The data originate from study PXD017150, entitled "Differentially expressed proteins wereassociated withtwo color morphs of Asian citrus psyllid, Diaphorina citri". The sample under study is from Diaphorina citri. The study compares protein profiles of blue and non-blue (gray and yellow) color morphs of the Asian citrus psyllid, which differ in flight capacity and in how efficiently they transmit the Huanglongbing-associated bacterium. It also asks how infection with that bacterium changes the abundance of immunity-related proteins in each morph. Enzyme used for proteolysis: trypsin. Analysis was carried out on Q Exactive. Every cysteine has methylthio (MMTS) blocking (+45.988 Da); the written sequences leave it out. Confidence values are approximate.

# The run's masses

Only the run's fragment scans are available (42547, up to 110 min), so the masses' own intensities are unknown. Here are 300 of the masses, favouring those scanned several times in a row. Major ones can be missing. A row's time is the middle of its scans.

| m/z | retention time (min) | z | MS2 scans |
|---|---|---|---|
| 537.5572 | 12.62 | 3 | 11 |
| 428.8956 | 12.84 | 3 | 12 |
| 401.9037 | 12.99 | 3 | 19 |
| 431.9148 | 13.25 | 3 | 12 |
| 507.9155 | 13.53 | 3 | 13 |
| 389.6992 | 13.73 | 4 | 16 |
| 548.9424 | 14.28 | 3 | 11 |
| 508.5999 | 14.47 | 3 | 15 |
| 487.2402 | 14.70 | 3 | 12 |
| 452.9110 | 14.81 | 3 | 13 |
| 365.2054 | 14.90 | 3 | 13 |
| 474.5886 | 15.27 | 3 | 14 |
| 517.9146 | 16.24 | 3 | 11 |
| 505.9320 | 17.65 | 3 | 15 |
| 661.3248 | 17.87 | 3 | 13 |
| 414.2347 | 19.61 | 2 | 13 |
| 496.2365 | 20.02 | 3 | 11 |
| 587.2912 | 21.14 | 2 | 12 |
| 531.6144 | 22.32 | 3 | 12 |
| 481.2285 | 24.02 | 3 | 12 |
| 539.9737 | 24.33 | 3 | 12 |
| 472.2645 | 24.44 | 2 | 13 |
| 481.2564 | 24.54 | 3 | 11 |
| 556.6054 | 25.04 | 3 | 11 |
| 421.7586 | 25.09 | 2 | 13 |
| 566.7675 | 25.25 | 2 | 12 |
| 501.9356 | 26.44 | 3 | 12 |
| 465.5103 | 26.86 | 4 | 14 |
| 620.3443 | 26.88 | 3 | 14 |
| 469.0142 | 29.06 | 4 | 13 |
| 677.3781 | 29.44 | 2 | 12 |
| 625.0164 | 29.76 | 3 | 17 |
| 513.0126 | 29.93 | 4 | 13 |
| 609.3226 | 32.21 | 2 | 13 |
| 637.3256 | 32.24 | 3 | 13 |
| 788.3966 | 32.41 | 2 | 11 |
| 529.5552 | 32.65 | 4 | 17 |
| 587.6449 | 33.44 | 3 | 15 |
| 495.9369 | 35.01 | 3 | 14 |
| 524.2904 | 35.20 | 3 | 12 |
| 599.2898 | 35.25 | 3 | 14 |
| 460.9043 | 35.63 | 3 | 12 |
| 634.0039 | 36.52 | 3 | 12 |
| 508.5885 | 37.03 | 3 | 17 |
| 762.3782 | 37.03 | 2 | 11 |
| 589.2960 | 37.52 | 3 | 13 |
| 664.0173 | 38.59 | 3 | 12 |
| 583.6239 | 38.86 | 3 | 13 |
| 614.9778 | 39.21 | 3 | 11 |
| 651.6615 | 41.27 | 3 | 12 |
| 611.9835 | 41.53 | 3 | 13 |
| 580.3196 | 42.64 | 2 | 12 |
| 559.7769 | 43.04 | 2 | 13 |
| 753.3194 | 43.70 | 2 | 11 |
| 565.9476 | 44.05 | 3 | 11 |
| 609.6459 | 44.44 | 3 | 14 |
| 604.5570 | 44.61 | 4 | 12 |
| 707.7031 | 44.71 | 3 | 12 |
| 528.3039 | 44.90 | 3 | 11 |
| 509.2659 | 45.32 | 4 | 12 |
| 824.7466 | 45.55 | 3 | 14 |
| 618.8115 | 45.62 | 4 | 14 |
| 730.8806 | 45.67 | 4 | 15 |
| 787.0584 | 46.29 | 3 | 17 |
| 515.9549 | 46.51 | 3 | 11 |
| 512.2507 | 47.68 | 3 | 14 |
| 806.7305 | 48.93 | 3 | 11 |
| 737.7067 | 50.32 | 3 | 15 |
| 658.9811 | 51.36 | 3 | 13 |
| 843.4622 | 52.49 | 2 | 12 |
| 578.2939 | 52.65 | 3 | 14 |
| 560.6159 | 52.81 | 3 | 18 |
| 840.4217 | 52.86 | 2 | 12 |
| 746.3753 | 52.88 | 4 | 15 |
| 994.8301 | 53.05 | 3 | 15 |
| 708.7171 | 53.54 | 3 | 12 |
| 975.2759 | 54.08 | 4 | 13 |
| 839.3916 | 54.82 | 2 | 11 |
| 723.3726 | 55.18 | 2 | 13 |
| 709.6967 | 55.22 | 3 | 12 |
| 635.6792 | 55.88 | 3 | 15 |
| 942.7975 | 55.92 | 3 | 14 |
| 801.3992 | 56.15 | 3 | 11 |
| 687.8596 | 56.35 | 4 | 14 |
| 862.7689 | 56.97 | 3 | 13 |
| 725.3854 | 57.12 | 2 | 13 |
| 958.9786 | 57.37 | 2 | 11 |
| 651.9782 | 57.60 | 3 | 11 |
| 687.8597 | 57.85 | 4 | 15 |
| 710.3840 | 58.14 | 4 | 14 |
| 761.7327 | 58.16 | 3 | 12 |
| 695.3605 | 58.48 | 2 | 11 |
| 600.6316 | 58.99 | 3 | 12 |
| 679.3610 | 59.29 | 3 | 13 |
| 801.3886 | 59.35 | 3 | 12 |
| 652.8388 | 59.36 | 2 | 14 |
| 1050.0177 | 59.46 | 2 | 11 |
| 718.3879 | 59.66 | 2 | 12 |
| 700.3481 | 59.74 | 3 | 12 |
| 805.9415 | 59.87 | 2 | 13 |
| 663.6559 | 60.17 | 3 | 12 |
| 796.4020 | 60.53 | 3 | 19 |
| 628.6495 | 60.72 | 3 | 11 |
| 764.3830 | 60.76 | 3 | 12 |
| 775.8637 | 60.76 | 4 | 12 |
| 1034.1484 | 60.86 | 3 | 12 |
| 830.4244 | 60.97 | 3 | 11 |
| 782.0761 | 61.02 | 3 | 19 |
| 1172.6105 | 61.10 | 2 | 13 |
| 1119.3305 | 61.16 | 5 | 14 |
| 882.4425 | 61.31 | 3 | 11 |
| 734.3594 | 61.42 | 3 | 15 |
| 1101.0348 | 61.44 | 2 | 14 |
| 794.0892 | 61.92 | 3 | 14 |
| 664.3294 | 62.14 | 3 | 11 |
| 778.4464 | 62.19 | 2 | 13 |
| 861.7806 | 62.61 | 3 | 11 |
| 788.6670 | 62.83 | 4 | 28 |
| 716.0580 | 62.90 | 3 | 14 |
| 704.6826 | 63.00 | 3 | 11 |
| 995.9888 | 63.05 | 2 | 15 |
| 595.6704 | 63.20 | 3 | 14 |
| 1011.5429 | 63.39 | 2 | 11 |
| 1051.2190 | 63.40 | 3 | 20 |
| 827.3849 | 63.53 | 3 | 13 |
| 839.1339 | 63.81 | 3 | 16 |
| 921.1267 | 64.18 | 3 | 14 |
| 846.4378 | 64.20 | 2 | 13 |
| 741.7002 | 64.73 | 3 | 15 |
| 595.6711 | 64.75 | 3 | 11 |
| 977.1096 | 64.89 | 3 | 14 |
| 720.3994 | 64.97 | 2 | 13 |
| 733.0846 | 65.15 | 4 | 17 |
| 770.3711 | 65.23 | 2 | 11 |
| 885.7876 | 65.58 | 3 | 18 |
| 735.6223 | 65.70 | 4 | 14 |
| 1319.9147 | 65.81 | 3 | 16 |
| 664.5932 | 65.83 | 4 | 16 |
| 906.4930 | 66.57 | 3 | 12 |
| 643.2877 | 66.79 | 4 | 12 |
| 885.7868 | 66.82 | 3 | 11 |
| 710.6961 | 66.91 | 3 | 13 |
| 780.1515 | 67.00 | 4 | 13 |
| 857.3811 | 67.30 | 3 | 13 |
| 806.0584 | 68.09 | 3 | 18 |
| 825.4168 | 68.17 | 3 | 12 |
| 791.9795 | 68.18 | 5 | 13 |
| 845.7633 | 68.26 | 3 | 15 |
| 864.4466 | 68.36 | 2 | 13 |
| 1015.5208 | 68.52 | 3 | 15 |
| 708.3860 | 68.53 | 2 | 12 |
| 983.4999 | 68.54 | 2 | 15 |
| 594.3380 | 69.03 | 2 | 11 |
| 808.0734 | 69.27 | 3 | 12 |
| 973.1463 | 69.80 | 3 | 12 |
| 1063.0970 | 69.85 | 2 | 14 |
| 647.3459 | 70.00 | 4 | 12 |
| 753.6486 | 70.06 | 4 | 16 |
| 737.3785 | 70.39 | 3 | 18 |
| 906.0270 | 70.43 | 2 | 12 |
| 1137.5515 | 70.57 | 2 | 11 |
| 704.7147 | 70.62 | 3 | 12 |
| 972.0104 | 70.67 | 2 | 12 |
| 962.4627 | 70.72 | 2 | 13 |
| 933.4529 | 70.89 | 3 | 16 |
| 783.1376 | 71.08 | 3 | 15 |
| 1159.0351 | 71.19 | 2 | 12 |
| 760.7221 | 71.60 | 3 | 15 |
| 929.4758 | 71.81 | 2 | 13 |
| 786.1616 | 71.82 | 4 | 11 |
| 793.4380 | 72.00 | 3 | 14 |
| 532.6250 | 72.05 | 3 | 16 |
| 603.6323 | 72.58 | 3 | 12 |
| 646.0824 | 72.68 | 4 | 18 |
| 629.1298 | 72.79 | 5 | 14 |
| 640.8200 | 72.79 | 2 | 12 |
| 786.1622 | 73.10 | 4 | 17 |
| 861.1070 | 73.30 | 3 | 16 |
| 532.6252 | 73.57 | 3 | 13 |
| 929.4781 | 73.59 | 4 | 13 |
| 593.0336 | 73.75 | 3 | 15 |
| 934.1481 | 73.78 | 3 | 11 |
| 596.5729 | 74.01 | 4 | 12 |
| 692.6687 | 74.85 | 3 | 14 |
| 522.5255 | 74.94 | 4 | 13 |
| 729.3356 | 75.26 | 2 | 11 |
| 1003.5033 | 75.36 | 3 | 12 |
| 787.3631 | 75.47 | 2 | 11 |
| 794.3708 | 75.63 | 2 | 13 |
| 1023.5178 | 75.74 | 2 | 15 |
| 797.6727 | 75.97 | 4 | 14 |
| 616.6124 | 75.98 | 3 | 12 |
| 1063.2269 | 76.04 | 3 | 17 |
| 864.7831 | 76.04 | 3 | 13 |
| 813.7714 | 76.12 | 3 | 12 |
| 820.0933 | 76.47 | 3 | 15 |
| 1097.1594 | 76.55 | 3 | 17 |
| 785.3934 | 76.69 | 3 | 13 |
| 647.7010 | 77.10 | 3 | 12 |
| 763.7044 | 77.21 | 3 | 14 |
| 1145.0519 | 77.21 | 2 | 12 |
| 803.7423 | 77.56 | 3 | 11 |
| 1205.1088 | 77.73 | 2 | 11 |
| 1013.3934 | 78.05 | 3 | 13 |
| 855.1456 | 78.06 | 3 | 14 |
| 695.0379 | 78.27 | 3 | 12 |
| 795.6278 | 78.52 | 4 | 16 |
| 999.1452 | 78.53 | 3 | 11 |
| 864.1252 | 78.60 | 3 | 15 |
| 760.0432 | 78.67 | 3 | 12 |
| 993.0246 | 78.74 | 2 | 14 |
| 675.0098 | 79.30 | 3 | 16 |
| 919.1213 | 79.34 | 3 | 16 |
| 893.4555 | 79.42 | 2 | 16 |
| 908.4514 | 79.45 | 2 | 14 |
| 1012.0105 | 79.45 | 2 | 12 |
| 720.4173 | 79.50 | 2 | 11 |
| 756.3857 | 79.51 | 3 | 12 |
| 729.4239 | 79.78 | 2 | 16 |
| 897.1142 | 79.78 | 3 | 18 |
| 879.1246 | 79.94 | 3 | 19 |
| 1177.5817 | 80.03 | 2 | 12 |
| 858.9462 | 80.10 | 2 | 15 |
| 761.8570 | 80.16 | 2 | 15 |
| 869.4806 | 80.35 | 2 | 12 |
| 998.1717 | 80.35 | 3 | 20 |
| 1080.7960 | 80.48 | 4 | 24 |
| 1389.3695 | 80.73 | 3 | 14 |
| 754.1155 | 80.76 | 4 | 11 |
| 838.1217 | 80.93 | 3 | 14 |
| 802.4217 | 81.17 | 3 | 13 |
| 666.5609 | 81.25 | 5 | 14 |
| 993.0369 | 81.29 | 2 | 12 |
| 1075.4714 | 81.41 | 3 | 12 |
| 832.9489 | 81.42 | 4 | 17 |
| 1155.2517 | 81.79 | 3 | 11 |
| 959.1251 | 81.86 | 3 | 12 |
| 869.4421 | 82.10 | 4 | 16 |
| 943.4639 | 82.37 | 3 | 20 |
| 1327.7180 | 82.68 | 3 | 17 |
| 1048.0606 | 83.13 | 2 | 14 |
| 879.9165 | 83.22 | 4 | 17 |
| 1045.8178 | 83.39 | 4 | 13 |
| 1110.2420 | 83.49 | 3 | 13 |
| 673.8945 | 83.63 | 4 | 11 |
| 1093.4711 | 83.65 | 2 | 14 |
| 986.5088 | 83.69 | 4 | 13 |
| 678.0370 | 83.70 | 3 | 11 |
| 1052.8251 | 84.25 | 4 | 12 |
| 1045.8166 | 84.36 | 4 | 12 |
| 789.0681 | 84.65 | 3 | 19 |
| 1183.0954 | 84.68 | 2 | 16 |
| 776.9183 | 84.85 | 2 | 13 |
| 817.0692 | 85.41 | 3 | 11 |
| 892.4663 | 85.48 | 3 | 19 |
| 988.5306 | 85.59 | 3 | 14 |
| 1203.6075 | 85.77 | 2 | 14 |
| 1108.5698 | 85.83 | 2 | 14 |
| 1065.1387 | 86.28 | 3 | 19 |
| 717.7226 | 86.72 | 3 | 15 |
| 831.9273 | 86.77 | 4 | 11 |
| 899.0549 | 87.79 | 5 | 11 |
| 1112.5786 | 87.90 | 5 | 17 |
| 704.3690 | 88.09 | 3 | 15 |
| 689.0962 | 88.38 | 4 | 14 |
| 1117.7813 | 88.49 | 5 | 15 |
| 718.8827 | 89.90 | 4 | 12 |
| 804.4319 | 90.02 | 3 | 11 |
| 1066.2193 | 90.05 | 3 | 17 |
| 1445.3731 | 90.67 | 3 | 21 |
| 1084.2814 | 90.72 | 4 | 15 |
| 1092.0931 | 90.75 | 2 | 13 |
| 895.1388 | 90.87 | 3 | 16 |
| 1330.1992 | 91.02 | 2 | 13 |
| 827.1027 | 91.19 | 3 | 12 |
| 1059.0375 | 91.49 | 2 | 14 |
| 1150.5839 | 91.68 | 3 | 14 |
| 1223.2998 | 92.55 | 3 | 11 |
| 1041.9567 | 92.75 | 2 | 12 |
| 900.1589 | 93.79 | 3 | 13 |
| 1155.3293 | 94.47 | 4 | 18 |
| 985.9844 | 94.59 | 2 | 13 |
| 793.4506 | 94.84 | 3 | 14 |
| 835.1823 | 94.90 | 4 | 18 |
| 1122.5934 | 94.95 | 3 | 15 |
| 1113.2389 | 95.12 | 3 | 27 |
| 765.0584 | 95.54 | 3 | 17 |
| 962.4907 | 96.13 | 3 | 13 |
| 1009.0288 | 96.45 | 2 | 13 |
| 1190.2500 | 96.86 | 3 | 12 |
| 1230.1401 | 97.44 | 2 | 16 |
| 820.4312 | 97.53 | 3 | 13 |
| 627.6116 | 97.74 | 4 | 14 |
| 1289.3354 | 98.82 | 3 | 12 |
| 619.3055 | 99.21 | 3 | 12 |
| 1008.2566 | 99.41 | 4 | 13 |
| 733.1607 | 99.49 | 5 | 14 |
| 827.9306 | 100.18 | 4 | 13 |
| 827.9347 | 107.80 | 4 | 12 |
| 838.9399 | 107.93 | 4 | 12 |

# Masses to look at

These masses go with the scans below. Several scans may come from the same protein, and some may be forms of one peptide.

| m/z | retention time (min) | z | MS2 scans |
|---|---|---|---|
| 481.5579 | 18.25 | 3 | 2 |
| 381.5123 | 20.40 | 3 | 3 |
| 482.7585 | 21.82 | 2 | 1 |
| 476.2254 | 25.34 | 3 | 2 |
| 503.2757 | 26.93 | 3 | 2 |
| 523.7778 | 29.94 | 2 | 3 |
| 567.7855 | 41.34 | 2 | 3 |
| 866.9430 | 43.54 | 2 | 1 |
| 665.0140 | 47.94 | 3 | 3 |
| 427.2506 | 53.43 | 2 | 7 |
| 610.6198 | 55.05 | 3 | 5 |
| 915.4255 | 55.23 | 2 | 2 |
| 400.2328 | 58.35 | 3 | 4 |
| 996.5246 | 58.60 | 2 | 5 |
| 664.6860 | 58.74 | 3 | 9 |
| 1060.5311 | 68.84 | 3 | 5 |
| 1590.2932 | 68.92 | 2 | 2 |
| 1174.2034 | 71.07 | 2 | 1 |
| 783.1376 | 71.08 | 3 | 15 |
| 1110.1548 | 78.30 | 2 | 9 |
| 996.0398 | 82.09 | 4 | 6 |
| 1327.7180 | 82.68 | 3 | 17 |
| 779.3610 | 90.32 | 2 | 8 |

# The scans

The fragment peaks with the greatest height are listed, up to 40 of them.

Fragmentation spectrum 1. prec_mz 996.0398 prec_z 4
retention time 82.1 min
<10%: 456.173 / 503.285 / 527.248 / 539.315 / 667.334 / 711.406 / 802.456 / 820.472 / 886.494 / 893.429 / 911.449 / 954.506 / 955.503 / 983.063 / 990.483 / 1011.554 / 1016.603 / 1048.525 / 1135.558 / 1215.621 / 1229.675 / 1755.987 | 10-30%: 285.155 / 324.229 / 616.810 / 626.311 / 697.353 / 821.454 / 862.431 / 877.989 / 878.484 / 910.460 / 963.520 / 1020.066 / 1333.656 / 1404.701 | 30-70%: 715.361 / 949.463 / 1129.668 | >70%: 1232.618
Proposed peptide: GLNPTDVNVPVIGGHAGITIIPLISQATPSVSFPDDQLK (0.90)
Protein: Malate dehydrogenase (LOC103513073, A0A1S3D7J3)
Fragment matches: y4 (503.285), y6 (715.361), y7 (862.431), y8 (949.463), y9 (1048.525), y10 (1135.558), y11 (1232.618), y11++ (616.810), y12 (1333.656), y12++ (667.334), y13 (1404.701), b3 (285.155), b7 (697.353), b9 (910.460), b20++ (963.520), b21++ (1020.066), b9-NH3 (893.429), b10-NH3 (990.483), b20-H2O++ (954.506), b21-NH3++ (1011.554), int(IIP) (324.229), int(PDDQ) (456.173), int(PTDVN) (527.248), int(PLISQ) (539.315), int(PTDVNV) (626.311)

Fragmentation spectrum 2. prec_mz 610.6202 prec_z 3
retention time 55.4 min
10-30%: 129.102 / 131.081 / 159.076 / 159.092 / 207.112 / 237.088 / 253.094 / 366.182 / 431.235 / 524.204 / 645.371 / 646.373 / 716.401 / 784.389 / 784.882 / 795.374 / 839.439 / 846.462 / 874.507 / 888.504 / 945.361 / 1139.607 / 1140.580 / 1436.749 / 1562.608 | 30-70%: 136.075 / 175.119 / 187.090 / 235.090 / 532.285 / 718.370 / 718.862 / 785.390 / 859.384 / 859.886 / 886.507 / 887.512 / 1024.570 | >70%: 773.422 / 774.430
Proposed peptide: ICDQWDHLGALTQQR (0.99)
Protein: Alpha-actinin, sarcomeric (LOC103514051, A0A3Q0J343)
Fragment matches: y1 (175.119), y3 (431.235), y4 (532.285), y5 (645.371), y6 (716.401), y7 (773.422), y8 (886.507), y13++ (784.389), y12-NH3++ (718.370), a2 (235.090), Imm-W (159.092), y7 13C (774.430)

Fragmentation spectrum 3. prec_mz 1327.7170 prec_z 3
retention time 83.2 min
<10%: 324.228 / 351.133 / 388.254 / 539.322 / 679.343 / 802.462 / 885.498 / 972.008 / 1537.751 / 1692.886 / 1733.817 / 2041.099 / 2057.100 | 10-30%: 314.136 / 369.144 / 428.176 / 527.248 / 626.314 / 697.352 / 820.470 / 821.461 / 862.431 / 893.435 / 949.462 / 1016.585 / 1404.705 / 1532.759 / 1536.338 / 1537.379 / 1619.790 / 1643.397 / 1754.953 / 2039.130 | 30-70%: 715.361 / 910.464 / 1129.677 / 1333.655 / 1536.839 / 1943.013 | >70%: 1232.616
Same neutral mass as scan 1, in a different charge state. Recurring here: that scan's b7, b9, y6, y7, y8, y11, y12 and y13.
Proposed peptide: GLNPTDVNVPVIGGHAGITIIPLISQATPSVSFPDDQLK (0.90)
Protein: Malate dehydrogenase (LOC103513073, A0A1S3D7J3)
Fragment matches: y3 (388.254), y6 (715.361), y7 (862.431), y8 (949.462), y11 (1232.616), y12 (1333.655), y13 (1404.705), y14 (1532.759), y15 (1619.790), y18 (1943.013), y18++ (972.008), y30++ (1536.338), b7 (697.352), b9 (910.464), b21 (2039.130), b7-H2O (679.343), b9-NH3 (893.435), int(PTD) (314.136), int(IIP) (324.228), int(NPTD) (428.176), int(PTDVN) (527.248), int(PLISQ) (539.322), int(PTDVNV) (626.314), y30++ 13C (1536.839)

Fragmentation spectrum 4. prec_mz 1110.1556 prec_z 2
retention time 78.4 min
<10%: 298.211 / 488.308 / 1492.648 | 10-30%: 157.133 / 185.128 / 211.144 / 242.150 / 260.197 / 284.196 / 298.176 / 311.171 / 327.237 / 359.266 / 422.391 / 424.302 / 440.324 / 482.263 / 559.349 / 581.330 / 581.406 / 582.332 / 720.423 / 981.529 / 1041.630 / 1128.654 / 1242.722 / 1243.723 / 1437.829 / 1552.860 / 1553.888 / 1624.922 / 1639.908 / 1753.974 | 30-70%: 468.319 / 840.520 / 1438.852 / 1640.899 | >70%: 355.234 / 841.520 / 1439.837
Proposed peptide: ALIGIISNPVNSTVPIAAEVLK (0.99)
Protein: Malate dehydrogenase (LOC103513073, A0A1S3D7J3)
Fragment matches: y2 (260.197), y3 (359.266), y4 (488.308), y5 (559.349), y8 (840.520), y14 (1437.829), b2 (185.128), b3 (298.211), b4 (355.234), b5 (468.319), b6 (581.406), a2 (157.133), a4 (327.237), a5 (440.324), int(LIG) (284.196), int(TVP) (298.176), int(NPV) (311.171), int(PIAAE) (482.263), int(PIAAEV) (581.330)

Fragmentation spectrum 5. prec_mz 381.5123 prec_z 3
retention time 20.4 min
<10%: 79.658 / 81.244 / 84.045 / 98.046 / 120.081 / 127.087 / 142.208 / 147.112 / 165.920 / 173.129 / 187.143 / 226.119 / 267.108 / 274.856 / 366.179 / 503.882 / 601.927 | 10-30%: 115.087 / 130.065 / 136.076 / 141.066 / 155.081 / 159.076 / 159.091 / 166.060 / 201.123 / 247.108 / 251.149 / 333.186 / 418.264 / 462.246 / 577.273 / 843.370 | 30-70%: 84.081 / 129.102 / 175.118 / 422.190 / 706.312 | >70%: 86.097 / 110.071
Proposed peptide: ADIHEDWTR (0.99)
Protein: Alpha-actinin, sarcomeric (LOC103514051, A0A3Q0J343)
Fragment matches: y1 (175.118), y3 (462.246), y4 (577.273), y5 (706.312), y6 (843.370), y6++ (422.190), a2 (159.076), int(IH) (251.149), int(HE) (267.108), int(DIH) (366.179), Imm-E-H2O (84.045), Imm-L/I (86.097), Imm-H (110.071), Imm-W (159.091)

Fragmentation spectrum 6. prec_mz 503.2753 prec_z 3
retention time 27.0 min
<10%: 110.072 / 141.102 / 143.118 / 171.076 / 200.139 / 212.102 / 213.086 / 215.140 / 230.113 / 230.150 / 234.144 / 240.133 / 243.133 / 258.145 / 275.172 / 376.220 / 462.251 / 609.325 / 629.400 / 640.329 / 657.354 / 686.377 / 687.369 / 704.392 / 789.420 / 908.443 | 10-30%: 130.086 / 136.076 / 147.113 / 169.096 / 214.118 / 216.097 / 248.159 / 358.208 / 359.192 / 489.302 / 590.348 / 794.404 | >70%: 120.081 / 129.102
Proposed peptide: AKLETNFNTLQTK (0.99)
Protein: Alpha-actinin, sarcomeric (LOC103514051, A0A3Q0J343)
Fragment matches: y1 (147.113), y2 (248.159), y3 (376.220), y4 (489.302), y5 (590.348), y6 (704.392), b2 (200.139), b6 (657.354), y1-H2O (129.102), y1-NH3 (130.086), y2-H2O (230.150), y3-H2O (358.208), y3-NH3 (359.192), y6-H2O (686.377), y6-NH3 (687.369), b6-NH3 (640.329), int(QT-H2O) (212.102), int(TL) (215.140), int(TN) (216.097), int(QT) (230.113), int(LE) (243.133), Imm-F (120.081)

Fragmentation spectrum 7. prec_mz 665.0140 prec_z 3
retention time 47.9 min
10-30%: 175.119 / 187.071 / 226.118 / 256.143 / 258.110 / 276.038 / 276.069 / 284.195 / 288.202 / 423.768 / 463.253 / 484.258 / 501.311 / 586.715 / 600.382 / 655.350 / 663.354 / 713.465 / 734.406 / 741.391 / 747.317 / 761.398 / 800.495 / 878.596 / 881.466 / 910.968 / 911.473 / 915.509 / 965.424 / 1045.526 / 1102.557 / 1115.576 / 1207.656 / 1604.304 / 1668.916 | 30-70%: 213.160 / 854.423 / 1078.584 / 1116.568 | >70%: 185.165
Proposed peptide: ATLGEADKEYN[+0.9840]SIVNLVR (0.99)
Protein: Alpha-actinin, sarcomeric (LOC103514051, A0A3Q0J343)
Fragment matches: y1 (175.119), y4 (501.311), y5 (600.382), y6 (713.465), y7 (800.495), y8 (915.509), y9 (1078.584), y13++ (761.398), y15++ (854.423), y16++ (910.968), int(GEA) (258.110), y16++ 13C (911.473)

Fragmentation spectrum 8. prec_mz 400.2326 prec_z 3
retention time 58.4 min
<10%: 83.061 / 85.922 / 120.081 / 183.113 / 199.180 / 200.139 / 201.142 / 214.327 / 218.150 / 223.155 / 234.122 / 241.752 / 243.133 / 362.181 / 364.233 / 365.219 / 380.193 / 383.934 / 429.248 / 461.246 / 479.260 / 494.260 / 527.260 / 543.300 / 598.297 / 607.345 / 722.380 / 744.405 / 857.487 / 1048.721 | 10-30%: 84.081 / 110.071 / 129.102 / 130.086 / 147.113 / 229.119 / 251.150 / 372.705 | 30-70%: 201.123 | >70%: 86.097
Proposed peptide: IDILHLEFAK (0.99)
Protein: Alpha-actinin, sarcomeric (LOC103514051, A0A3Q0J343)
Fragment matches: y1 (147.113), y2 (218.150), y3 (365.219), y3++ (183.113), y4 (494.260), y5 (607.345), y6 (744.405), y6++ (372.705), y7 (857.487), y7++ (429.248), y9++ (543.300), b2 (229.119), y1-H2O (129.102), y1-NH3 (130.086), y2-H2O (200.139), a2 (201.123), int(LH-CO) (223.155), int(LE) (243.133), int(LH) (251.150), int(HLE-H2O) (362.181), int(ILH) (364.233), int(HLE) (380.193), int(DILH) (479.260), int(HLEF) (527.260), Imm-K-NH3 (84.081), Imm-L/I (86.097), Imm-H (110.071), Imm-F (120.081)

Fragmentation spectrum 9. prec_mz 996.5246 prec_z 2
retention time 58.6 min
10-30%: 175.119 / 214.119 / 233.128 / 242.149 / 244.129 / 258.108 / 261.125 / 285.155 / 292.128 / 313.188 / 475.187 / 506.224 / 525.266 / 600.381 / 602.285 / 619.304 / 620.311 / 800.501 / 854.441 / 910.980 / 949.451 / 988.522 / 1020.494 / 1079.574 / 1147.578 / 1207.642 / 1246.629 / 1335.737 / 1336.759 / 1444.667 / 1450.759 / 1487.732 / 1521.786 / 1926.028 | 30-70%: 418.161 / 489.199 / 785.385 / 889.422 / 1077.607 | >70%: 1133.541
Relative to scan 7, this peptide measures about 0.99 Da lighter. Shared peaks include that scan's y1, y5 and y7. Shifted by that mass: that scan's y9 to 1077.607.
Proposed peptide: ATLGEADKEYNSIVNLVR (0.60)
Protein: Alpha-actinin, sarcomeric (LOC103514051, A0A3Q0J343), if the peptide is right
Fragment matches: y1 (175.119), y5 (600.381), y7 (800.501), y9 (1077.607), b6-H2O (525.266)

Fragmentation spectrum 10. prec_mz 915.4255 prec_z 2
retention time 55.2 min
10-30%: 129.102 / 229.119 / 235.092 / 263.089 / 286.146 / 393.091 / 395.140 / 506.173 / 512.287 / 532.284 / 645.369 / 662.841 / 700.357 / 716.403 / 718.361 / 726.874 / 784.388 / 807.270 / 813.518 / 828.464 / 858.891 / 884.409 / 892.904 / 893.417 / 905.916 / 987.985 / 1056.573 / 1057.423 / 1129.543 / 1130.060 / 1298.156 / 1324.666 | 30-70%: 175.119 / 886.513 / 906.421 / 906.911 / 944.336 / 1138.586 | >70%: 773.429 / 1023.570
The same neutral mass as scan 2, at another charge and at about the same time. The peaks in common include that scan's y1, y4, y5, y6, y7, y8 and y13++.
Proposed peptide: ICDQWDHLGALTQQR (0.99)
Protein: Alpha-actinin, sarcomeric (LOC103514051, A0A3Q0J343)
Fragment matches: y1 (175.119), y4 (532.284), y5 (645.369), y6 (716.403), y7 (773.429), y8 (886.513), y9 (1023.570), y9++ (512.287), y10 (1138.586), y11 (1324.666), y11++ (662.841), y12++ (726.874), y13++ (784.388), y14++ (858.891), b2 (263.089), b4 (506.173), b6 (807.270), b7 (944.336), b8 (1057.423), y2-NH3 (286.146), y12-NH3++ (718.361), a2 (235.092), prec-H2O++ (906.421), prec-NH3++ (906.911), int(CDQ) (393.091)

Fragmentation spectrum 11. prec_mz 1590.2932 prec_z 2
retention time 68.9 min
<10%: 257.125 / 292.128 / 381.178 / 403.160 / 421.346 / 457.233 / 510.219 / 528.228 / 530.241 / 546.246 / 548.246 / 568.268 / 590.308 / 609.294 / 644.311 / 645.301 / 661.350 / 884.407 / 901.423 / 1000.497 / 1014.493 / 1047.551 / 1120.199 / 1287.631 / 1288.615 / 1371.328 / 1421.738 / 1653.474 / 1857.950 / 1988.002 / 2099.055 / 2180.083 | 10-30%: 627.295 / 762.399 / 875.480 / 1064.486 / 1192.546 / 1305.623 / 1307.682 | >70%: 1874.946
Proposed peptide: EVESTVQQYQIPGGLENPYTALTANDLTK (0.90)
Protein: Alpha-actinin, sarcomeric (LOC103514051, A0A3Q0J343)
Fragment matches: y5 (590.308), y6 (661.350), y7 (762.399), y8 (875.480), y10 (1047.551), y12 (1307.682), y13 (1421.738), y18 (1874.946), y19 (1988.002), b5 (546.246), b6 (645.301), b8 (901.423), b9 (1064.486), b10 (1192.546), b11 (1305.623), y18-NH3 (1857.950), y20-NH3 (2099.055), b5-H2O (528.228), b6-H2O (627.295), b8-NH3 (884.407), b11-H2O (1287.631), b11-NH3 (1288.615), int(QQ) (257.125), int(QY) (292.128), int(QQYQ) (548.246), int(PGGLEN) (568.268)

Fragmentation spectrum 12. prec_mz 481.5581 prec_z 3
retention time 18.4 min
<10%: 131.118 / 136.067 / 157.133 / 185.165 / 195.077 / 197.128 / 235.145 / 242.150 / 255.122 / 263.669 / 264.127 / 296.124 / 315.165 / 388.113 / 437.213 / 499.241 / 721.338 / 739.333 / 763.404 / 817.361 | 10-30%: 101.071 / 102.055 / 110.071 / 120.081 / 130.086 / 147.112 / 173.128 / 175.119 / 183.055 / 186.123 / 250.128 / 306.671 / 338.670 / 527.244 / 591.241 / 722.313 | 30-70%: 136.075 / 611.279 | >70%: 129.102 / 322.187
Proposed peptide: GKEEM[+15.9949]LQSSDFR (0.99)
Protein: Alpha-actinin, sarcomeric (LOC103514051, A0A3Q0J343)
Fragment matches: y1 (175.119), y2 (322.187), y3 (437.213), y5 (611.279), y6 (739.333), b2 (186.123), b3 (315.165), b5 (591.241), b5++ (296.124), y6-NH3 (722.313), b5-CH4SO (527.244), int(LQ) (242.150), Imm-Q (101.071), Imm-E (102.055), Imm-F (120.081)

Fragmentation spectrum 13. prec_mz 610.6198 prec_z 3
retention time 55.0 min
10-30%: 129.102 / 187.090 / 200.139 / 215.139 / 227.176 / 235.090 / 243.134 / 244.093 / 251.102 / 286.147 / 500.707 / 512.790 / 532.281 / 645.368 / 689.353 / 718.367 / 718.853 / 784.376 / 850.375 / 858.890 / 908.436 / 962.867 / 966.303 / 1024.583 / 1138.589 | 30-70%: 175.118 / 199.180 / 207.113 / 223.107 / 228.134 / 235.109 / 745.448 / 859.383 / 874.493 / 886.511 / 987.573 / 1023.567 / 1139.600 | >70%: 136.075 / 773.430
The same neutral mass as scan 10, at another charge and at about the same time. Shared peaks include that scan's y4, y5, y7, y8, y9, y10, y13++ and y14++.
Proposed peptide: ICDQWDHLGALTQQR (0.99)
Protein: Alpha-actinin, sarcomeric (LOC103514051, A0A3Q0J343)
Fragment matches: y1 (175.118), y4 (532.281), y5 (645.368), y7 (773.430), y8 (886.511), y9 (1023.567), y10 (1138.589), y13++ (784.376), y14++ (858.890), y2-NH3 (286.147), y12-NH3++ (718.367), y14-NH3++ (850.375), a2 (235.090), y10 13C (1139.600)

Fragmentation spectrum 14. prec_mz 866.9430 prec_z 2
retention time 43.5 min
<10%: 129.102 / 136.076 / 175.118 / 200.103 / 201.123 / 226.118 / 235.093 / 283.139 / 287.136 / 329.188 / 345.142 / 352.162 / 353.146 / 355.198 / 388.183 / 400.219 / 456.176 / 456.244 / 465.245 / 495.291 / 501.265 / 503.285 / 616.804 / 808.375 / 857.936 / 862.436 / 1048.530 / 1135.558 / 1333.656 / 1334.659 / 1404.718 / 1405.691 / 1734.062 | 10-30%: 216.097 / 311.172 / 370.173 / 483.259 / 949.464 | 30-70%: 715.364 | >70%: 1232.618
Against scan 3, this peptide measures about 2248.26 Da lighter. Shared peaks include scan 3's y6, y7, y8, y11, y12 and y13.
Proposed peptide: ISQATPSVSFPDDQLK (0.99)
Protein: Malate dehydrogenase (LOC103513073, A0A1S3D7J3)
Fragment matches: y4 (503.285), y6 (715.364), y7 (862.436), y8 (949.464), y9 (1048.530), y10 (1135.558), y11 (1232.618), y11++ (616.804), y12 (1333.656), y13 (1404.718), b2 (201.123), b3 (329.188), b4 (400.219), b5 (501.265), y1-H2O (129.102), b3-H2O (311.172), b5-H2O (483.259), prec-H2O++ (857.936), int(QA) (200.103), int(SQ) (216.097), int(SQA) (287.136), int(SQAT) (388.183), int(PDDQ) (456.176), y12 13C (1334.659)

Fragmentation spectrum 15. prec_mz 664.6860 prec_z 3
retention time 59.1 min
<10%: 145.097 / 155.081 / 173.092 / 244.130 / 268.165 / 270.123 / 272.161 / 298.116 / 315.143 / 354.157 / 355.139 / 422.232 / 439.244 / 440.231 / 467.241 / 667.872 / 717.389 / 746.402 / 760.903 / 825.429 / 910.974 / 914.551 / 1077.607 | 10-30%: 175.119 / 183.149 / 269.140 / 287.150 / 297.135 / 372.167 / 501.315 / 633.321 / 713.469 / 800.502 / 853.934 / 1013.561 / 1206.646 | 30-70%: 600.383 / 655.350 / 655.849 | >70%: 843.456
Relative to scan 7, this peptide measures about 0.98 Da lighter. The peaks in common include scan 7's y1, y4, y5, y6 and y7. Shifted by that mass, divided by the ion's charge: that scan's y9 to 1077.607, y13++ to 760.903, y15++ to 853.934.
Proposed peptide: ATLGEADKEYNSIVNLVR (0.99)
Protein: Alpha-actinin, sarcomeric (LOC103514051, A0A3Q0J343)
Fragment matches: y1 (175.119), y4 (501.315), y5 (600.383), y6 (713.469), y7 (800.502), y8 (914.551), y9 (1077.607), y10 (1206.646), y11++ (667.872), y13++ (760.903), y14++ (825.429), y15++ (853.934), b2 (173.092), b2-H2O (155.081), b3-H2O (268.165), a2 (145.097), int(TLG) (272.161)
Probable second peptide in the scan: QWGLPISELER (2+, m/z 664.35): b2 (315.143), b3 (372.167), y5 (633.321), y6 (746.402), y7 (843.456), y9 (1013.561)

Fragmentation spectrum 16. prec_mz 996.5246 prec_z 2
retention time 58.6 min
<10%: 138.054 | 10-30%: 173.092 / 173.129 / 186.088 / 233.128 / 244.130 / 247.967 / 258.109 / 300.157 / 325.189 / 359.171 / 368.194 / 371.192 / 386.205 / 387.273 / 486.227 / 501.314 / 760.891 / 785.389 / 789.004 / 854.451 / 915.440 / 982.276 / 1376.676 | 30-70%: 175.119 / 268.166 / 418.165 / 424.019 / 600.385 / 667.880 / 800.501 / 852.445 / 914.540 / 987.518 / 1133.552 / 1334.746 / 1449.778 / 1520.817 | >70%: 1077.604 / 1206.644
The same neutral mass as scan 15, in a different charge state. Recurring here: that scan's y1, y4, y5, y7, y8, y9, y10 and y11++.
Proposed peptide: ATLGEADKEYNSIVNLVR (0.99)
Protein: Alpha-actinin, sarcomeric (LOC103514051, A0A3Q0J343)
Fragment matches: y1 (175.119), y3 (387.273), y4 (501.314), y5 (600.385), y7 (800.501), y8 (914.540), y9 (1077.604), y10 (1206.644), y11 (1334.746), y11++ (667.880), y12 (1449.778), y13 (1520.817), b2 (173.092), b9 (915.440), b3-H2O (268.166), b4-H2O (325.189), prec-H2O++ (987.518), int(DK) (244.130), int(GEA) (258.109), int(LGE) (300.157), int(LGEA) (371.192)

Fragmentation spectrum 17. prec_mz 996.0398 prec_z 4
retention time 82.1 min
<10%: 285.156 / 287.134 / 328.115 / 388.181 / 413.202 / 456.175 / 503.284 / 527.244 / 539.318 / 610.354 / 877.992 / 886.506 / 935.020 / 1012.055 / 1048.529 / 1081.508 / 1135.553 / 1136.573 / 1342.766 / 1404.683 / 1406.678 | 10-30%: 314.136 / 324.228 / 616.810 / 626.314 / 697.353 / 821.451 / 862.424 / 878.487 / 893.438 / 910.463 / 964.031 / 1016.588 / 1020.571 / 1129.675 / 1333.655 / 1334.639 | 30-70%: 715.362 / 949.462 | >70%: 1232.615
Same precursor as scan 1 and at about the same time. The peaks in common include scan 1's y7, y8, y9, y10, y11, y11++, y12 and y13.
Proposed peptide: GLNPTDVNVPVIGGHAGITIIPLISQATPSVSFPDDQLK (0.90)
Protein: Malate dehydrogenase (LOC103513073, A0A1S3D7J3)
Fragment matches: y4 (503.284), y6 (715.362), y7 (862.424), y8 (949.462), y9 (1048.529), y10 (1135.553), y11 (1232.615), y11++ (616.810), y12 (1333.655), y13 (1404.683), b3 (285.156), b7 (697.353), b9 (910.463), b9-NH3 (893.438), int(SQA) (287.134), int(PTD) (314.136), int(IIP) (324.228), int(PDD) (328.115), int(SQAT) (388.181), int(PTDV) (413.202), int(PDDQ) (456.175), int(PTDVN) (527.244), int(PLISQ) (539.318), int(PLISQA) (610.354), int(PTDVNV) (626.314)

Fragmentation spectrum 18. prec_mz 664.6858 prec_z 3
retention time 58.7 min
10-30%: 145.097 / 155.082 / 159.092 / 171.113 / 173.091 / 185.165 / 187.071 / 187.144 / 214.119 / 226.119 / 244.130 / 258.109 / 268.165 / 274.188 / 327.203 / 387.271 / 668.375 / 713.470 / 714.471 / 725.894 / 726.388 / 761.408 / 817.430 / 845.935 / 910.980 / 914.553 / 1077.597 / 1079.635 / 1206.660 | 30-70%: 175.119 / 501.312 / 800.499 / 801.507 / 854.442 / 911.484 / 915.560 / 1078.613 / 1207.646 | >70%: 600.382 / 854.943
The same precursor as scan 15 and at about the same time. Shared peaks include that scan's y1, y4, y5, y6, y7, y8, y9 and y10.
Proposed peptide: ATLGEADKEYNSIVNLVR (0.99)
Protein: Alpha-actinin, sarcomeric (LOC103514051, A0A3Q0J343)
Fragment matches: y1 (175.119), y2 (274.188), y3 (387.271), y4 (501.312), y5 (600.382), y6 (713.470), y7 (800.499), y8 (914.553), y9 (1077.597), y10 (1206.660), b2 (173.091), b2-H2O (155.082), b3-H2O (268.165), a2 (145.097), int(LG) (171.113), int(GE) (187.071), int(VN) (214.119), int(DK) (244.130), int(GEA) (258.109), int(IVN) (327.203), y7 13C (801.507)

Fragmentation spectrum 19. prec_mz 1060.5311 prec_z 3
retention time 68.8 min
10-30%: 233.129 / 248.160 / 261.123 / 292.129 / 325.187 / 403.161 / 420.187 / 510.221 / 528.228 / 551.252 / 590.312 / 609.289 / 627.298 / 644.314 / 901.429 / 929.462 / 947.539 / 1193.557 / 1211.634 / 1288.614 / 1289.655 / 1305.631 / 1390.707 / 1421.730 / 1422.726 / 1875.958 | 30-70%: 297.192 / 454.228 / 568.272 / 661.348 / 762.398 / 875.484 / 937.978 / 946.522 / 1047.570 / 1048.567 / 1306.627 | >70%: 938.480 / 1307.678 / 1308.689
Same neutral mass as scan 11, in a different charge state and at about the same time. Recurring here: scan 11's b11, y5, y6, y7, y8, y10, y12 and y13.
Proposed peptide: EVESTVQQYQIPGGLENPYTALTANDLTK (0.90)
Protein: Alpha-actinin, sarcomeric (LOC103514051, A0A3Q0J343)
Fragment matches: y2 (248.160), y5 (590.312), y6 (661.348), y7 (762.398), y8 (875.484), y9 (946.522), y10 (1047.570), y12 (1307.678), y13 (1421.730), y18++ (937.978), b8 (901.429), b11 (1305.631), y6-NH3 (644.314), y12-H2O (1289.655), y18-NH3++ (929.462), b5-H2O (528.228), b6-H2O (627.298), b11-NH3 (1288.614), int(PY-CO) (233.129), int(PY) (261.123), int(QY) (292.129), int(IPGG) (325.187), int(QQY) (420.187), int(LENP) (454.228), int(PGGLEN) (568.272), y18++ 13C (938.480), y10 13C (1048.567), b11 13C (1306.627), y12 13C (1308.689), y13 13C (1422.726)

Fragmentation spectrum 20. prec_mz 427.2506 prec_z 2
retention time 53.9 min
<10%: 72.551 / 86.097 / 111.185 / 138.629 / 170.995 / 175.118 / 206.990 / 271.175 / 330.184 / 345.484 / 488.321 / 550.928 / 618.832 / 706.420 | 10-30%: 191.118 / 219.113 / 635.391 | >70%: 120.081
Proposed peptide: FAFSLIR (0.99)
Protein: Malate dehydrogenase (LOC103513073, A0A1S3D7J3)
Fragment matches: y1 (175.118), y4 (488.321), y5 (635.391), y6 (706.420), b2 (219.113), y2-NH3 (271.175), a2 (191.118), Imm-L/I (86.097), Imm-F (120.081)

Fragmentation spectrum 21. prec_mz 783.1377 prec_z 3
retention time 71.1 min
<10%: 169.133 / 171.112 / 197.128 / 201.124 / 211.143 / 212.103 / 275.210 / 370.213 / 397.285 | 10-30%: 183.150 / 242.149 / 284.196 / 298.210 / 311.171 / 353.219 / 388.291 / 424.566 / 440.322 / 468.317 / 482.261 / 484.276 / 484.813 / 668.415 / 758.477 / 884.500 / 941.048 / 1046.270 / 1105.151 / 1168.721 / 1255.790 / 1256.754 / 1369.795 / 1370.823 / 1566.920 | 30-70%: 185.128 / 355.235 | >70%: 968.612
Against scan 4, the neutral mass is about 128.09 Da heavier. Shared peaks include that scan's b2, b3, b4 and b5. Shifted by that mass: scan 4's y2 to 388.291 (y3 here), y8 to 968.612 (y9 here).
Proposed peptide: ALIGIISNPVNSTVPIAAEVLKK (0.90)
Protein: Malate dehydrogenase (LOC103513073, A0A1S3D7J3)
Fragment matches: y2 (275.210), y3 (388.291), y7 (758.477), y9 (968.612), y9++ (484.813), y11 (1168.721), y13 (1369.795), b2 (185.128), b3 (298.210), b4 (355.235), b5 (468.317), a5 (440.322), int(PV-CO) (169.133), int(IG) (171.112), int(PI-CO) (183.150), int(PV) (197.128), int(IS) (201.124), int(PI) (211.143), int(NP) (212.103), int(LIG) (284.196), int(NPV) (311.171), int(PIAA) (353.219), int(PIAAE) (482.261)

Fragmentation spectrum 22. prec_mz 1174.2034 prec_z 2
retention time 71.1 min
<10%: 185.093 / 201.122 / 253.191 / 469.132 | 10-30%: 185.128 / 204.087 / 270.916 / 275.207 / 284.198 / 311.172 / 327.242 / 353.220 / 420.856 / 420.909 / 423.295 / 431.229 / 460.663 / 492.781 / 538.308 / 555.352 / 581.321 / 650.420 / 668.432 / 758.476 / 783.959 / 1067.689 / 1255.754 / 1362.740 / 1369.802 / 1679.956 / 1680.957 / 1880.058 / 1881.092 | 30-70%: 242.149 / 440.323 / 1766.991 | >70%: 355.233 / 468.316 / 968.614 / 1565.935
Same neutral mass as scan 21, in a different charge state and at about the same time. Recurring here: that scan's b2, b4, b5, y2, y7, y9 and y13.
Proposed peptide: ALIGIISNPVNSTVPIAAEVLKK (0.98)
Protein: Malate dehydrogenase (LOC103513073, A0A1S3D7J3)
Fragment matches: y2 (275.207), y7 (758.476), y9 (968.614), y10 (1067.689), y12 (1255.754), y13 (1369.802), y15 (1565.935), y16 (1679.956), y17 (1766.991), y18 (1880.058), b2 (185.128), b4 (355.233), b5 (468.316), b7 (668.432), b7-H2O (650.420), b14-NH3 (1362.740), a5 (440.323), int(IS) (201.122), int(LIG) (284.198), int(NPV) (311.172), int(PIAA) (353.220), y16 13C (1680.957)

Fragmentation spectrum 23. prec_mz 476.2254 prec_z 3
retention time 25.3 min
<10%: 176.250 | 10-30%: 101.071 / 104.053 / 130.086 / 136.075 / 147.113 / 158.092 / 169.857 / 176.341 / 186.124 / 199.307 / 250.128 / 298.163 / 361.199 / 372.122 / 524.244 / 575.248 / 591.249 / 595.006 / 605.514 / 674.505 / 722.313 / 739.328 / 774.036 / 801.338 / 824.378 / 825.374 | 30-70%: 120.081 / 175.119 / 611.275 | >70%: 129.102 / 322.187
Against scan 12, the neutral mass is about 16.00 Da lighter. Recurring here: that scan's b2, y1, y2, y5 and y6. Moved by the same mass: that scan's b5 to 575.248.
Proposed peptide: GKEEMLQSSDFR (0.99)
Protein: Alpha-actinin, sarcomeric (LOC103514051, A0A3Q0J343)
Fragment matches: y1 (175.119), y2 (322.187), y4 (524.244), y5 (611.275), y6 (739.328), b2 (186.124), b5 (575.248), y1-NH3 (158.092), y6-NH3 (722.313), Imm-Q (101.071), Imm-M (104.053), Imm-F (120.081)

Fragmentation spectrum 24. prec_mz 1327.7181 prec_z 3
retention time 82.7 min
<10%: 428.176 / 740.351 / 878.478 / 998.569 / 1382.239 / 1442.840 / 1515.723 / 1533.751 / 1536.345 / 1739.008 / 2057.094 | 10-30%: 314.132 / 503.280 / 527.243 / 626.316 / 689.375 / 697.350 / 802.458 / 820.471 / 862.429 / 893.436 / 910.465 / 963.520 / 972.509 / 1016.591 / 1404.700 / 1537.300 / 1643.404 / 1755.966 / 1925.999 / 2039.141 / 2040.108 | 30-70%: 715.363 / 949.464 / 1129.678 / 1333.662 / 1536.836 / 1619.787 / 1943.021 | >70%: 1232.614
Same neutral mass as scan 1, in a different charge state. Recurring here: scan 1's b20++, y4, y6, y7, y8, y11, y12 and y13.
Proposed peptide: GLNPTDVNVPVIGGHAGITIIPLISQATPSVSFPDDQLK (0.90)
Protein: Malate dehydrogenase (LOC103513073, A0A1S3D7J3)
Fragment matches: y4 (503.280), y6 (715.363), y7 (862.429), y8 (949.464), y11 (1232.614), y12 (1333.662), y13 (1404.700), y15 (1619.787), y18 (1943.021), y30++ (1536.345), b7 (697.350), b9 (910.465), b20++ (963.520), b21 (2039.141), y14-NH3 (1515.723), y18-NH3 (1925.999), b9-NH3 (893.436), int(PTD) (314.132), int(NPTD) (428.176), int(PTDVN) (527.243), int(PTDVNV) (626.316), y30++ 13C (1536.836)

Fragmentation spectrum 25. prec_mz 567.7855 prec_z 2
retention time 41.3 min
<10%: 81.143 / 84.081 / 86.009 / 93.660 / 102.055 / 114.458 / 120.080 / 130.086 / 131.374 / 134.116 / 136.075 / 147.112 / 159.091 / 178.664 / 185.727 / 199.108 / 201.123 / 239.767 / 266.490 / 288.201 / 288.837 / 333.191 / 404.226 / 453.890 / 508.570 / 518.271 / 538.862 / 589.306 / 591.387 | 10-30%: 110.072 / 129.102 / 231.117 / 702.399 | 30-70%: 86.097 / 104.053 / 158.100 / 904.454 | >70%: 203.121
Proposed peptide: MVSDIANAWK (0.99)
Protein: Alpha-actinin, sarcomeric (LOC103514051, A0A3Q0J343)
Fragment matches: y1 (147.112), y2 (333.191), y3 (404.226), y4 (518.271), y5 (589.306), y6 (702.399), y8 (904.454), b2 (231.117), y1-H2O (129.102), y1-NH3 (130.086), a2 (203.121), Imm-K-NH3 (84.081), Imm-L/I (86.097), Imm-M (104.053), Imm-W (159.091)

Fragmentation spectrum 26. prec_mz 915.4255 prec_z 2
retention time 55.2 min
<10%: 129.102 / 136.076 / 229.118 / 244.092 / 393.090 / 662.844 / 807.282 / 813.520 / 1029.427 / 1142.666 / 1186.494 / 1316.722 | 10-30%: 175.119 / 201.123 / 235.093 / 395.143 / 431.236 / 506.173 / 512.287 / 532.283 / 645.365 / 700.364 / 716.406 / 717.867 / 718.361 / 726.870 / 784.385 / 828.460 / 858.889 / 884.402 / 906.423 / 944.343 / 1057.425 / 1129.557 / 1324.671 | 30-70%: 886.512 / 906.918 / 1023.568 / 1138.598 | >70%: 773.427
Same precursor as scan 10 and at about the same time. The peaks in common include that scan's y9, y9++, y10, y11, y11++, y12++, y13++ and y14++.
Proposed peptide: ICDQWDHLGALTQQR (0.99)
Protein: Alpha-actinin, sarcomeric (LOC103514051, A0A3Q0J343)
Fragment matches: y1 (175.119), y3 (431.236), y4 (532.283), y5 (645.365), y6 (716.406), y7 (773.427), y8 (886.512), y9 (1023.568), y9++ (512.287), y10 (1138.598), y11 (1324.671), y11++ (662.844), y12++ (726.870), y13++ (784.385), y14++ (858.889), b4 (506.173), b6 (807.282), b7 (944.343), b8 (1057.425), y12-H2O++ (717.867), y12-NH3++ (718.361), a2 (235.093), a8 (1029.427), prec-H2O++ (906.423), prec-NH3++ (906.918), int(DQ) (244.092), int(CDQ) (393.090)

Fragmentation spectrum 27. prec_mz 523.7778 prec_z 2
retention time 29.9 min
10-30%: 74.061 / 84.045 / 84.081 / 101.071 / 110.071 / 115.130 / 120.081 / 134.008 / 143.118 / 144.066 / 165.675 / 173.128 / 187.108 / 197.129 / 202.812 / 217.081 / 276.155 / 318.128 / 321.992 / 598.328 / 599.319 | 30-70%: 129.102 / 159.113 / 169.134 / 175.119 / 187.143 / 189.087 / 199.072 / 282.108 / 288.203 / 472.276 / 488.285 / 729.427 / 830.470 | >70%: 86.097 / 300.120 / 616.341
Proposed peptide: DTTLQAELR (0.99)
Protein: Alpha-actinin, sarcomeric (LOC103514051, A0A3Q0J343)
Fragment matches: y1 (175.119), y2 (288.203), y4 (488.285), y5 (616.341), y6 (729.427), y7 (830.470), b2 (217.081), b3 (318.128), y5-H2O (598.328), y5-NH3 (599.319), b2-H2O (199.072), b3-H2O (300.120), a2 (189.087), Imm-T (74.061), Imm-E-H2O (84.045), Imm-L/I (86.097), Imm-Q (101.071)

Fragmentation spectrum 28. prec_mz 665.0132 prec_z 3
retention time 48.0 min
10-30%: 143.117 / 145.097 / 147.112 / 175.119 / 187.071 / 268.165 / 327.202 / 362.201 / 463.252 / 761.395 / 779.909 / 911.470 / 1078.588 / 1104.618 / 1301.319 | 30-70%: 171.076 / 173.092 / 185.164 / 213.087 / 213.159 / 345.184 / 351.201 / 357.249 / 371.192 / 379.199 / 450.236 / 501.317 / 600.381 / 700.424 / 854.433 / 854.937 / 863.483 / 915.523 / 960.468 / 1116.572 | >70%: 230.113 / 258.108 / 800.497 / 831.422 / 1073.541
Same precursor as scan 7 and at about the same time. Shared peaks include scan 7's y1, y4, y5, y7, y8, y9, y13++ and y15++.
Proposed peptide: ATLGEADKEYN[+0.9840]SIVNLVR (0.99)
Protein: Alpha-actinin, sarcomeric (LOC103514051, A0A3Q0J343)
Fragment matches: y1 (175.119), y4 (501.317), y5 (600.381), y7 (800.497), y8 (915.523), y9 (1078.588), y13++ (761.395), y15++ (854.433), b2 (173.092), b3-H2O (268.165), a2 (145.097), int(GEA) (258.108), int(IVN) (327.202), int(LGEA) (371.192), y15++ 13C (854.937)

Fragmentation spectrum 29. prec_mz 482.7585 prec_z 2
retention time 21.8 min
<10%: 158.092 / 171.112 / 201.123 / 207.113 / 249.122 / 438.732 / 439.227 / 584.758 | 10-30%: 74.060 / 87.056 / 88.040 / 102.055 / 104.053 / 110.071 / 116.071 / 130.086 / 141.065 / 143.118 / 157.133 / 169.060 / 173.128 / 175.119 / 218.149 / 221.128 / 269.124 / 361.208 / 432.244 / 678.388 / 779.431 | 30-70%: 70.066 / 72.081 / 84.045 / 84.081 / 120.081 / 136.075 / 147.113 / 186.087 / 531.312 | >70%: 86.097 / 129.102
Proposed peptide: ANTFVAE[+14.0157]AK (0.90)
Protein: Malate dehydrogenase (LOC103513073, A0A1S3D7J3)
Fragment matches: y1 (147.113), y2 (218.149), y3 (361.208), y4 (432.244), y5 (531.312), y6 (678.388), y7 (779.431), b2 (186.087), y1-H2O (129.102), y1-NH3 (130.086), y2-NH3 (201.123), y8-NH3++ (438.732), b2-NH3 (169.060), b3-H2O (269.124), a2 (158.092), Imm-V (72.081), Imm-T (74.060), Imm-K-NH3 (84.081), Imm-N (87.056), Imm-F (120.081)

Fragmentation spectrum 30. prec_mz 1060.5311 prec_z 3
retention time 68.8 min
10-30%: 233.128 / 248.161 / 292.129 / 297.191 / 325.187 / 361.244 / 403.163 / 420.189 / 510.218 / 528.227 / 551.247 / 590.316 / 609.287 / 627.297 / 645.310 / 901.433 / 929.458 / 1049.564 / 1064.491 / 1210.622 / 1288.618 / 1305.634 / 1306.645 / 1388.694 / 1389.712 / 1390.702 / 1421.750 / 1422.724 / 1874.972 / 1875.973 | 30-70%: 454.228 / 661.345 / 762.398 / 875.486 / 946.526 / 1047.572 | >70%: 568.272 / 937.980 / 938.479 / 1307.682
The same precursor as scan 19 and at about the same time. Recurring here: that scan's y6, y7, y8, y9, y10, y12, y13 and y18++.
Proposed peptide: EVESTVQQYQIPGGLENPYTALTANDLTK (0.99)
Protein: Alpha-actinin, sarcomeric (LOC103514051, A0A3Q0J343)
Fragment matches: y2 (248.161), y3 (361.244), y5 (590.316), y6 (661.345), y7 (762.398), y8 (875.486), y9 (946.526), y10 (1047.572), y11 (1210.622), y12 (1307.682), y13 (1421.750), y18 (1874.972), y18++ (937.980), b6 (645.310), b8 (901.433), b9 (1064.491), b11 (1305.634), y18-NH3++ (929.458), y20-H2O++ (1049.564), b5-H2O (528.227), b6-H2O (627.297), b11-NH3 (1288.618), int(QY) (292.129), int(IPGG) (325.187), int(QQY) (420.189), int(LENP) (454.228), int(PGGLEN) (568.272), y18++ 13C (938.479), b11 13C (1306.645), y18 13C (1875.973)

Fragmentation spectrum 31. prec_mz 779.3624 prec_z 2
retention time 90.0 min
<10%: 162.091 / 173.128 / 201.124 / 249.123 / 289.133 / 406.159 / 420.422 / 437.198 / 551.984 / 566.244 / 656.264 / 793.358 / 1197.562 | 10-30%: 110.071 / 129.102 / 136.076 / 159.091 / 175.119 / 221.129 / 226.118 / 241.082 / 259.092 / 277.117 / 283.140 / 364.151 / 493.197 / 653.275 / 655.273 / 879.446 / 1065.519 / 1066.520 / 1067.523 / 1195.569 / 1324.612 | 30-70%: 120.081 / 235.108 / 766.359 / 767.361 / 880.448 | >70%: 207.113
Proposed peptide: SFEEWLLSEMMR (0.90)
Protein: Alpha-actinin, sarcomeric (LOC103514051, A0A3Q0J343)
Fragment matches: y1 (175.119), y3 (437.198), y4 (566.244), y5 (653.275), y6 (766.359), y7 (879.446), y8 (1065.519), b2 (235.108), b3 (364.151), b4 (493.197), y2-NH3 (289.133), a2 (207.113), int(LS-CO) (173.128), int(LS) (201.124), int(EE-H2O) (241.082), int(FE-CO) (249.123), int(EE) (259.092), int(FE) (277.117), int(FEE) (406.159), Imm-F (120.081), Imm-W (159.091)

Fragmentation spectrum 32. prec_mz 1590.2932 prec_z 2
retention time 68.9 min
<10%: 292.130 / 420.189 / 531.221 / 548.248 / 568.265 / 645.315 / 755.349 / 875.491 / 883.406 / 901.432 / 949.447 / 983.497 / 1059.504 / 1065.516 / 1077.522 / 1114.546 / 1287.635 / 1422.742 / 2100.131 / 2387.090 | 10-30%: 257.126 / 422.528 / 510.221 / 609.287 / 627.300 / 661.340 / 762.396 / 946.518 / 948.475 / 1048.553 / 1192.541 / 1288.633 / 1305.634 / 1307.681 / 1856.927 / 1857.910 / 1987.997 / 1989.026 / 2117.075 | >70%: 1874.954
The same precursor as scan 11 and at about the same time. Shared peaks include scan 11's b10, b11, y6, y7, y8, y12, y18 and y19.
Proposed peptide: EVESTVQQYQIPGGLENPYTALTANDLTK (0.90)
Protein: Alpha-actinin, sarcomeric (LOC103514051, A0A3Q0J343)
Fragment matches: y6 (661.340), y7 (762.396), y8 (875.491), y9 (946.518), y12 (1307.681), y18 (1874.954), y19 (1987.997), b6 (645.315), b8 (901.432), b10 (1192.541), b11 (1305.634), y18-H2O (1856.927), y18-NH3 (1857.910), b6-H2O (627.300), b7-H2O (755.349), b8-H2O (883.406), b11-H2O (1287.635), int(QQ) (257.126), int(QY) (292.130), int(QQY) (420.189), int(QQYQ) (548.248), b11-H2O 13C (1288.633)

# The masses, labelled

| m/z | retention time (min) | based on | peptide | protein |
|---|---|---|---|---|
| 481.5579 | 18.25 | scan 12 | GKEEM[+15.9949]LQSSDFR | Alpha-actinin, sarcomeric (A0A3Q0J343) |
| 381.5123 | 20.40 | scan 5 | ADIHEDWTR | Alpha-actinin, sarcomeric (A0A3Q0J343) |
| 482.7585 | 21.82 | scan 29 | ANTFVAE[+14.0157]AK | Malate dehydrogenase (A0A1S3D7J3) |
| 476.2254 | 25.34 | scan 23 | GKEEMLQSSDFR | Alpha-actinin, sarcomeric (A0A3Q0J343) |
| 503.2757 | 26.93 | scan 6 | AKLETNFNTLQTK | Alpha-actinin, sarcomeric (A0A3Q0J343) |
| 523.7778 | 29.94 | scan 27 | DTTLQAELR | Alpha-actinin, sarcomeric (A0A3Q0J343) |
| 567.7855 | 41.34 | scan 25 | MVSDIANAWK | Alpha-actinin, sarcomeric (A0A3Q0J343) |
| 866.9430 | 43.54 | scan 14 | ISQATPSVSFPDDQLK | Malate dehydrogenase (A0A1S3D7J3) |
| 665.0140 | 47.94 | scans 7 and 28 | ATLGEADKEYN[+0.9840]SIVNLVR | Alpha-actinin, sarcomeric (A0A3Q0J343) |
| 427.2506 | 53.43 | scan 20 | FAFSLIR | Malate dehydrogenase (A0A1S3D7J3) |
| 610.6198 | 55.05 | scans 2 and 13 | ICDQWDHLGALTQQR | Alpha-actinin, sarcomeric (A0A3Q0J343) |
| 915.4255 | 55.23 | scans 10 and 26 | ICDQWDHLGALTQQR | Alpha-actinin, sarcomeric (A0A3Q0J343) |
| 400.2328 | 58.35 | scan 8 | IDILHLEFAK | Alpha-actinin, sarcomeric (A0A3Q0J343) |
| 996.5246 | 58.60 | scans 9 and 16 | ATLGEADKEYNSIVNLVR | Alpha-actinin, sarcomeric (A0A3Q0J343) |
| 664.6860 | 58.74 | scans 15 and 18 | ATLGEADKEYNSIVNLVR | Alpha-actinin, sarcomeric (A0A3Q0J343) |
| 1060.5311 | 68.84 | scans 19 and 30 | EVESTVQQYQIPGGLENPYTALTANDLTK | Alpha-actinin, sarcomeric (A0A3Q0J343) |
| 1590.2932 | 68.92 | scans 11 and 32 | EVESTVQQYQIPGGLENPYTALTANDLTK | Alpha-actinin, sarcomeric (A0A3Q0J343) |
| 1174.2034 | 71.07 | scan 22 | ALIGIISNPVNSTVPIAAEVLKK | Malate dehydrogenase (A0A1S3D7J3) |
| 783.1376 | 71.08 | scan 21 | ALIGIISNPVNSTVPIAAEVLKK | Malate dehydrogenase (A0A1S3D7J3) |
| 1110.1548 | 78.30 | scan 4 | ALIGIISNPVNSTVPIAAEVLK | Malate dehydrogenase (A0A1S3D7J3) |
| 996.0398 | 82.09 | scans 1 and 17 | GLNPTDVNVPVIGGHAGITIIPLISQATPSVSFPDDQLK | Malate dehydrogenase (A0A1S3D7J3) |
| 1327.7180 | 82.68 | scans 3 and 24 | GLNPTDVNVPVIGGHAGITIIPLISQATPSVSFPDDQLK | Malate dehydrogenase (A0A1S3D7J3) |
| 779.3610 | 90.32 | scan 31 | SFEEWLLSEMMR | Alpha-actinin, sarcomeric (A0A3Q0J343) |

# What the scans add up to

- Scans 1, 3, 4, 14, 17, 20, 21, 22, 24 and 29: 6 peptides of Malate dehydrogenase (LOC103513073, A0A1S3D7J3). These scans cover residues 28-50, 70-117 and 151-157 of its 160 residues.
- Scans 2, 5, 6, 7, 8, 10, 11, 12, 13, 15, 16, 18, 19, 23, 25, 26, 27, 28, 30, 31 and 32: 10 peptides of Alpha-actinin, sarcomeric (LOC103514051, A0A3Q0J343). These scans cover residues 39-51, 67-76, 84-95, 110-130, 186-200, 214-223, 263-309 and 322-330 of its 599 residues. Scan 9 may belong here too.